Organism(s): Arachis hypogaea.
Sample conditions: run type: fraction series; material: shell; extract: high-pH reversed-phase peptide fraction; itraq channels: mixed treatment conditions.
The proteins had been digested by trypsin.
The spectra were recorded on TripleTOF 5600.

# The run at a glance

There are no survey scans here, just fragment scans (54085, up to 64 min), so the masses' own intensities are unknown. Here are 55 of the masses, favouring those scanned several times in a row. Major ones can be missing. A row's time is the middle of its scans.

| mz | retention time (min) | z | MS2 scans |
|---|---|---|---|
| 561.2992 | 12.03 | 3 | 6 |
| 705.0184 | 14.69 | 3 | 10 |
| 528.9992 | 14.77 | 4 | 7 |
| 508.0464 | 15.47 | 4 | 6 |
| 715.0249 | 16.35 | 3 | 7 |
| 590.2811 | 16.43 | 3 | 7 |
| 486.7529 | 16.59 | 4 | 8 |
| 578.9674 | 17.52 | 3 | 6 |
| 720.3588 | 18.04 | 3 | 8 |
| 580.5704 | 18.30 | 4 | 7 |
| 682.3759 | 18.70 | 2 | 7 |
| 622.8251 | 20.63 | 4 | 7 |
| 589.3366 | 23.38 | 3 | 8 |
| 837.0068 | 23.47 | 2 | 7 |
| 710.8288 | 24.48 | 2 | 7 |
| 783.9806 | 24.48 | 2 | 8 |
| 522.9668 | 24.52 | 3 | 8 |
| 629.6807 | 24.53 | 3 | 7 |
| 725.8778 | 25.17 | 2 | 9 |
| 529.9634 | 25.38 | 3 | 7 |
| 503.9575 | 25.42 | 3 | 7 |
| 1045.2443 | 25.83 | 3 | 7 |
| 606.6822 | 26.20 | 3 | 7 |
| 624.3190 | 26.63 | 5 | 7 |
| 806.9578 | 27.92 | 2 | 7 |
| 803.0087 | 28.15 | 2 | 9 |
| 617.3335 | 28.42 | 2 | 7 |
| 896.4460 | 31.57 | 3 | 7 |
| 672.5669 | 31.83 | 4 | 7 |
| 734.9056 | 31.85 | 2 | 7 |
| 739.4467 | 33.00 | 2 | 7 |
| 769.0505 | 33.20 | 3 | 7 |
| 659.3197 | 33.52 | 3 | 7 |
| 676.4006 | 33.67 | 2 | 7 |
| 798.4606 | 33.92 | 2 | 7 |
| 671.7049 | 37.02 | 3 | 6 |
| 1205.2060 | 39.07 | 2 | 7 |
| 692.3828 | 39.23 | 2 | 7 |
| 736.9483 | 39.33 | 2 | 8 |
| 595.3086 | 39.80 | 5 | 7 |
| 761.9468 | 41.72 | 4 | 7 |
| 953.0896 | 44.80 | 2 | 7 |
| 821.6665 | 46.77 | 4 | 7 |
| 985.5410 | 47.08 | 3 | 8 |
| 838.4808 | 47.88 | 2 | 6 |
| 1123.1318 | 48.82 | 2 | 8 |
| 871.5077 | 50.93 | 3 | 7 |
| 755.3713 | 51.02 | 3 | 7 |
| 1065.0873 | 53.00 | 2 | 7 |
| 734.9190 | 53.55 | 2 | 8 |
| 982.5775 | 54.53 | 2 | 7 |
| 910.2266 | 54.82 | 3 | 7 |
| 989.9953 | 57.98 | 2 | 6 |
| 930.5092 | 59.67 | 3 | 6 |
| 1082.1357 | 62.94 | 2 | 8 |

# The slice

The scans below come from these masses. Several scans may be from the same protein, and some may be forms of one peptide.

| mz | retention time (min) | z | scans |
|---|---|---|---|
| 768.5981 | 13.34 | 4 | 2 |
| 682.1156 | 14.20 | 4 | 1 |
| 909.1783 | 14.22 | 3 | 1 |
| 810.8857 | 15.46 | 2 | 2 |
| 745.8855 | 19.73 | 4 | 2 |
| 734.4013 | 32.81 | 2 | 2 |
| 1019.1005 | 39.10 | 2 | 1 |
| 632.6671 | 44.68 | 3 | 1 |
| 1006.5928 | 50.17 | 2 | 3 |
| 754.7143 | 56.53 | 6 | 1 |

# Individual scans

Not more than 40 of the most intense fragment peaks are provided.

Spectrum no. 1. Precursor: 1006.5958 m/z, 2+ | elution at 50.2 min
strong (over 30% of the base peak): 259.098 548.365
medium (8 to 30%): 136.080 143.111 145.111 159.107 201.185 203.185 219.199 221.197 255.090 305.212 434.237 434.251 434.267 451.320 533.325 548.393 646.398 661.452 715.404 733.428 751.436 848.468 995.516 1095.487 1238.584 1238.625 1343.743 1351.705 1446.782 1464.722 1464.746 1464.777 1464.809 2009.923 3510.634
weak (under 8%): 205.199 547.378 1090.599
Fragment assignments:
y2: 548.365
y1: 451.320
b5: 848.468
b1: 434.251
b10: 1464.777
b2: 533.325
whole tag: 305.212
b8: 1238.625
b3: 646.398
y3: 661.452
b9: 1351.705
b4: 733.428
b6: 995.516
b10-H2O: 1446.782
Interpretation: [iTRAQ8plex]-EVLSDFENLLPK[iTRAQ8plex]
Posterior probability: 0.99
Could also be: nothing close
From: glutamate synthase (NADH) (Ahy_A08g038034, A0A445BSF0)

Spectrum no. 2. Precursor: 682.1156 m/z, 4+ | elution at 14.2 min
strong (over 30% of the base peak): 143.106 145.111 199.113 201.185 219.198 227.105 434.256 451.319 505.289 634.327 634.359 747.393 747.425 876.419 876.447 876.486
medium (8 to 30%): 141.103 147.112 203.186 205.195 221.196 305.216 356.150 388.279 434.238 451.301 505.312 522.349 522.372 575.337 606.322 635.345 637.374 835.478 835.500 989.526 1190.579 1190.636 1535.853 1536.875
Fragment assignments:
b3: 634.327
b1: 434.256
y1: 451.319
b5: 876.447
b2: 505.289
b4: 747.425
y2: 522.349
b8: 1535.853
y3: 637.374
y5: 835.478
y8: 1190.636
b6: 989.526
Interpretation: [iTRAQ8plex]-EAEIEINK[iTRAQ8plex]PEEPTDAK[iTRAQ8plex]
Posterior probability: 0.99
Could also be: nothing close
From: Root-knot resistance protein (DS421_19g650280, A0A6B9V813)

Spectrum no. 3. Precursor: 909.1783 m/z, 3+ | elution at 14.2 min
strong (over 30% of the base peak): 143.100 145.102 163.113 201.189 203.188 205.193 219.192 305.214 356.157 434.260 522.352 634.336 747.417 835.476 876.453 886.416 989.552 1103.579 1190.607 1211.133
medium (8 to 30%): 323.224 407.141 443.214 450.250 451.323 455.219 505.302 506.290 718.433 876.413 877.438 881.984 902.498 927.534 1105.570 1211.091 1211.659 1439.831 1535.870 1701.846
The same neutral mass as scan 2, at another charge and at about the same time. The peaks in common include scan 2's b1, b3, b4, b5, b8, y1, y2 and y5.
Fragment assignments:
b3: 634.336
y2: 522.352
y8: 1190.607
y5: 835.476
b1: 434.260
b4: 747.417
b6: 989.552
b5: 876.453
b7: 1103.579
y1: 451.323
b8: 1535.870
b2: 505.302
int(AEIE): 443.214
Interpretation: [iTRAQ8plex]-EAEIEINK[iTRAQ8plex]PEEPTDAK[iTRAQ8plex]
Posterior probability: 0.99
Could also be: nothing close
From: Root-knot resistance protein (DS421_19g650280, A0A6B9V813)

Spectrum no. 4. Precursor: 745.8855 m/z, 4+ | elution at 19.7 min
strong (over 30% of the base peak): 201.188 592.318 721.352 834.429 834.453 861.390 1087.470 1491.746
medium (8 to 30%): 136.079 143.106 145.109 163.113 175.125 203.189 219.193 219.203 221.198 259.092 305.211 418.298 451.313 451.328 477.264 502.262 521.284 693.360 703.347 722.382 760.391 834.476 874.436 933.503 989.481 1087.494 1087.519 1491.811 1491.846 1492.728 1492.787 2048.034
Fragment assignments:
b4: 721.352
b5: 834.453
y7: 861.390
b3: 592.318
y15: 2048.034
whole tag: 305.211
y10^2: 760.391
y9: 1087.494
b6: 933.503
b2: 521.284
y12^2: 874.436
b4-H2O: 703.347
Interpretation: [iTRAQ8plex]-SEAELVATQLDK[iTRAQ8plex]PEPEEETTR
Posterior probability: 0.90
Could also be: nothing close
From: Root-knot resistance protein (DS421_19g650280, A0A6B9V813)

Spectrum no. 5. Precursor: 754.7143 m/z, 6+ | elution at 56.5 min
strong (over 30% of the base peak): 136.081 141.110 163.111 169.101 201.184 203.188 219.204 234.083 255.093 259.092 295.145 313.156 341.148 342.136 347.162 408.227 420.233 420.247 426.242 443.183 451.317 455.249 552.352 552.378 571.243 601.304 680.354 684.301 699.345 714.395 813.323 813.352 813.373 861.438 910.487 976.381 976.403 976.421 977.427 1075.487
Fragment assignments:
b4: 813.352
b1: 420.233
b6: 1075.487
y1: 451.317
b5: 976.421
Interpretation: [iTRAQ8plex]-DYN[Deamidated]DYVPADGIIFFIAPEDTQIPAGSIGGGTLGVSDTK[iTRAQ8plex]
Posterior probability: 0.55
Could also be: anything else - 0.45
From: Legume lectin domain-containing protein (Ahy_A09g041436, A0A445BCS4), if the peptide is right

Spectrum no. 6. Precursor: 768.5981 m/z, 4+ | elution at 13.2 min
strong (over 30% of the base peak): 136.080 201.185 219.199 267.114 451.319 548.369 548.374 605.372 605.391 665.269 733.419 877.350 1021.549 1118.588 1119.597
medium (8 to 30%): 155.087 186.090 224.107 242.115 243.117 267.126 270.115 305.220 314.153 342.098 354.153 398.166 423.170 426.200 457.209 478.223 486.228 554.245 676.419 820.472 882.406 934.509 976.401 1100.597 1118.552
Fragment assignments:
y2: 548.369
y1: 451.319
y3: 605.391
y9: 1021.549
y10 M+1: 1119.597
y10: 1118.588
b7: 665.269
b9: 877.350
a2: 267.114
y4: 676.419
y6: 820.472
y8: 934.509
b10: 976.401
y10-H2O: 1100.597
b3: 423.170
Interpretation: MYQGGAGPDVGGAGAAEDDYAPSGGSGAGPK[iTRAQ8plex]
Posterior probability: 0.90
Could also be: nothing close
From: Heat shock cognate 70 kDa protein (Ahy_B06g081994, A0A444YMG7)

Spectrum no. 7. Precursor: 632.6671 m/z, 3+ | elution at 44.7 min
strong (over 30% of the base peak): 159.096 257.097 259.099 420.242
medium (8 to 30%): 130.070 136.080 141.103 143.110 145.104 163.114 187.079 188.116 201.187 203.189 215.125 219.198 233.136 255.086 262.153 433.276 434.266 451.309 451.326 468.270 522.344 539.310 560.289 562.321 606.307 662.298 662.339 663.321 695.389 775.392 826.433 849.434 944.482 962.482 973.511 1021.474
Fragment assignments:
b1: 468.270
y2: 262.153
b4: 695.389
y6: 662.298
b5: 826.433
b2: 539.310
b6: 973.511
y7: 775.392
Interpretation: [iTRAQ8plex]-YAVGMFFLPTSDSR isolated at M+1
Posterior probability: 0.99
Could also be: nothing close
From: glutamate synthase (NADH) (Ahy_A08g038034, A0A445BSF0)

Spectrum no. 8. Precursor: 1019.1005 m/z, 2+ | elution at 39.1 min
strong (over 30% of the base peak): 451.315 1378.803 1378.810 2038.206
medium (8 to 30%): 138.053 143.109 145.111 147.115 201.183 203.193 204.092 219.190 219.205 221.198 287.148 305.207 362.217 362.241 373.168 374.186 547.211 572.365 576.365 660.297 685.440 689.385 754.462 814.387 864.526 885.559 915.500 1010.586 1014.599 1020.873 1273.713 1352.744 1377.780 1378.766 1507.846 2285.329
Fragment assignments:
y1: 451.315
b3: 572.365
b1: 362.241
b4: 685.440
b7: 1014.599
b9: 1273.713
b6: 885.559
b5-H2O: 754.462
p-NH3^2: 1010.586
y9: 1352.744
Interpretation: [iTRAQ8plex]-GPLLSIEQMEAIK[iTRAQ8plex]
Posterior probability: 0.90
Could also be: nothing close
From: glutamate synthase (NADH) (Ahy_A08g038034, A0A445BSF0)

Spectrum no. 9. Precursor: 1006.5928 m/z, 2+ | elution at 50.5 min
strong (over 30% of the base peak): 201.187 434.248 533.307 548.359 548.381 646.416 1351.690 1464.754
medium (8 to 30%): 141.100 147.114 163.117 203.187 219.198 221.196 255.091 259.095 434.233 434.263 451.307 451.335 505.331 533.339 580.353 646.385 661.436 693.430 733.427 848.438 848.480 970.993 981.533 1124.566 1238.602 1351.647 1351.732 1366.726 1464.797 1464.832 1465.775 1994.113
The same precursor as scan 1 and at about the same time. The peaks in common include scan 1's b1, b4, b5, b8, b9, b10 and y3.
Fragment assignments:
y2: 548.381
b1: 434.248
b9: 1351.690
b3: 646.416
y1: 451.307
b8: 1238.602
b5: 848.480
b10: 1464.797
b7: 1124.566
b4: 733.427
y3: 661.436
a2: 505.331
y9: 1366.726
Interpretation: [iTRAQ8plex]-EVLSDFENLLPK[iTRAQ8plex]
Posterior probability: 0.99
Could also be: nothing close
From: glutamate synthase (NADH) (Ahy_A08g038034, A0A445BSF0)

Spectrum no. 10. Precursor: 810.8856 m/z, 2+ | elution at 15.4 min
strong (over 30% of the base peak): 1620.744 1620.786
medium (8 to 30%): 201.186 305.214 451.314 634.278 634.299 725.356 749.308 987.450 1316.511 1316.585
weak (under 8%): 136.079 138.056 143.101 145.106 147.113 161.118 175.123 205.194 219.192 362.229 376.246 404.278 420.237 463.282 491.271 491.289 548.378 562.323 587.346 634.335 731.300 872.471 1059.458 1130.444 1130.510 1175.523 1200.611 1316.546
Fragment assignments:
y6: 634.299
whole tag: 305.214
y9: 1059.458
b2: 491.271
b1: 362.229
y10: 1130.510
b8: 1175.523
a2: 463.282
imm(Y): 136.079
b3: 562.323
y7-H2O: 731.300
Interpretation: [iTRAQ8plex]-GEAYFN[Deamidated]GMAAER
Posterior probability: 0.70
Could also be: anything else - 0.30
From: glutamate synthase (NADH) (Ahy_A08g038034, A0A445BSF0), if the peptide is right

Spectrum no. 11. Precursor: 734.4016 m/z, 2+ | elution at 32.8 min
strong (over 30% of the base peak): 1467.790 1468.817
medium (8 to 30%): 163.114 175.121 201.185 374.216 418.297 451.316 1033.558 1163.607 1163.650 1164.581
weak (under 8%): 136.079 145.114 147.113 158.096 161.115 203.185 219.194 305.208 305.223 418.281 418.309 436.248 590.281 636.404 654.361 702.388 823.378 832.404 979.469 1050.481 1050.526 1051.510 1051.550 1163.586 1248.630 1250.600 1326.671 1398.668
Fragment assignments:
y4: 374.216
b1: 418.297
y1: 175.121
y8: 832.404
y10: 1050.526
y9: 979.469
b3: 636.404
y6: 590.281
Interpretation: [iTRAQ8plex]-LAFLETDAAGR
Posterior probability: 0.99
Could also be: nothing close
From: glycerol-3-phosphate dehydrogenase (Ahy_B09g098883, A0A444XT88)

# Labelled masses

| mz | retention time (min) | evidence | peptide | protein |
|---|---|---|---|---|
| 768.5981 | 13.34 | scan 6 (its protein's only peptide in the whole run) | MYQGGAGPDVGGAGAAEDDYAPSGGSGAGPK[iTRAQ8plex] | Heat shock cognate 70 kDa protein (A0A444YMG7) (rests on one peptide) |
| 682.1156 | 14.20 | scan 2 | [iTRAQ8plex]-EAEIEINK[iTRAQ8plex]PEEPTDAK[iTRAQ8plex] | Root-knot resistance protein (A0A6B9V813) |
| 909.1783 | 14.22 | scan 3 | [iTRAQ8plex]-EAEIEINK[iTRAQ8plex]PEEPTDAK[iTRAQ8plex] | Root-knot resistance protein (A0A6B9V813) |
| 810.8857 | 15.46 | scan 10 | [iTRAQ8plex]-GEAYFN[Deamidated]GMAAER (uncertain) | glutamate synthase (NADH) (A0A445BSF0), if the peptide is right |
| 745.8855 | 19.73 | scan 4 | [iTRAQ8plex]-SEAELVATQLDK[iTRAQ8plex]PEPEEETTR | Root-knot resistance protein (A0A6B9V813) |
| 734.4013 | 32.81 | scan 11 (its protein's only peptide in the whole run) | [iTRAQ8plex]-LAFLETDAAGR | glycerol-3-phosphate dehydrogenase (A0A444XT88) (rests on one peptide) |
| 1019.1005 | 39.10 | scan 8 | [iTRAQ8plex]-GPLLSIEQMEAIK[iTRAQ8plex] | glutamate synthase (NADH) (A0A445BSF0) |
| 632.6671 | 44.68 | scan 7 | [iTRAQ8plex]-YAVGMFFLPTSDSR isolated at M+1 | glutamate synthase (NADH) (A0A445BSF0) |
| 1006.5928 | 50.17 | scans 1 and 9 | [iTRAQ8plex]-EVLSDFENLLPK[iTRAQ8plex] | glutamate synthase (NADH) (A0A445BSF0) |
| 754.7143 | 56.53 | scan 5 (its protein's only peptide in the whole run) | [iTRAQ8plex]-DYN[Deamidated]DYVPADGIIFFIAPEDTQIPAGSIGGGTLGVSDTK[iTRAQ8plex] (uncertain) | Legume lectin domain-containing protein (A0A445BCS4), if the peptide is right (rests on one peptide) |

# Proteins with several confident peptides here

- Scans 1, 7, 8 and 9: 3 peptides of glutamate synthase (NADH) (Ahy_A08g038034, A0A445BSF0). These scans cover residues 170-183, 748-760 and 1667-1678 of its 2276 residues. Scan 10 may belong here too.
- Scans 2, 3 and 4: 2 peptides of Root-knot resistance protein (DS421_19g650280, A0A6B9V813). These scans cover residues 260-280 and 626-641 of its 758 residues.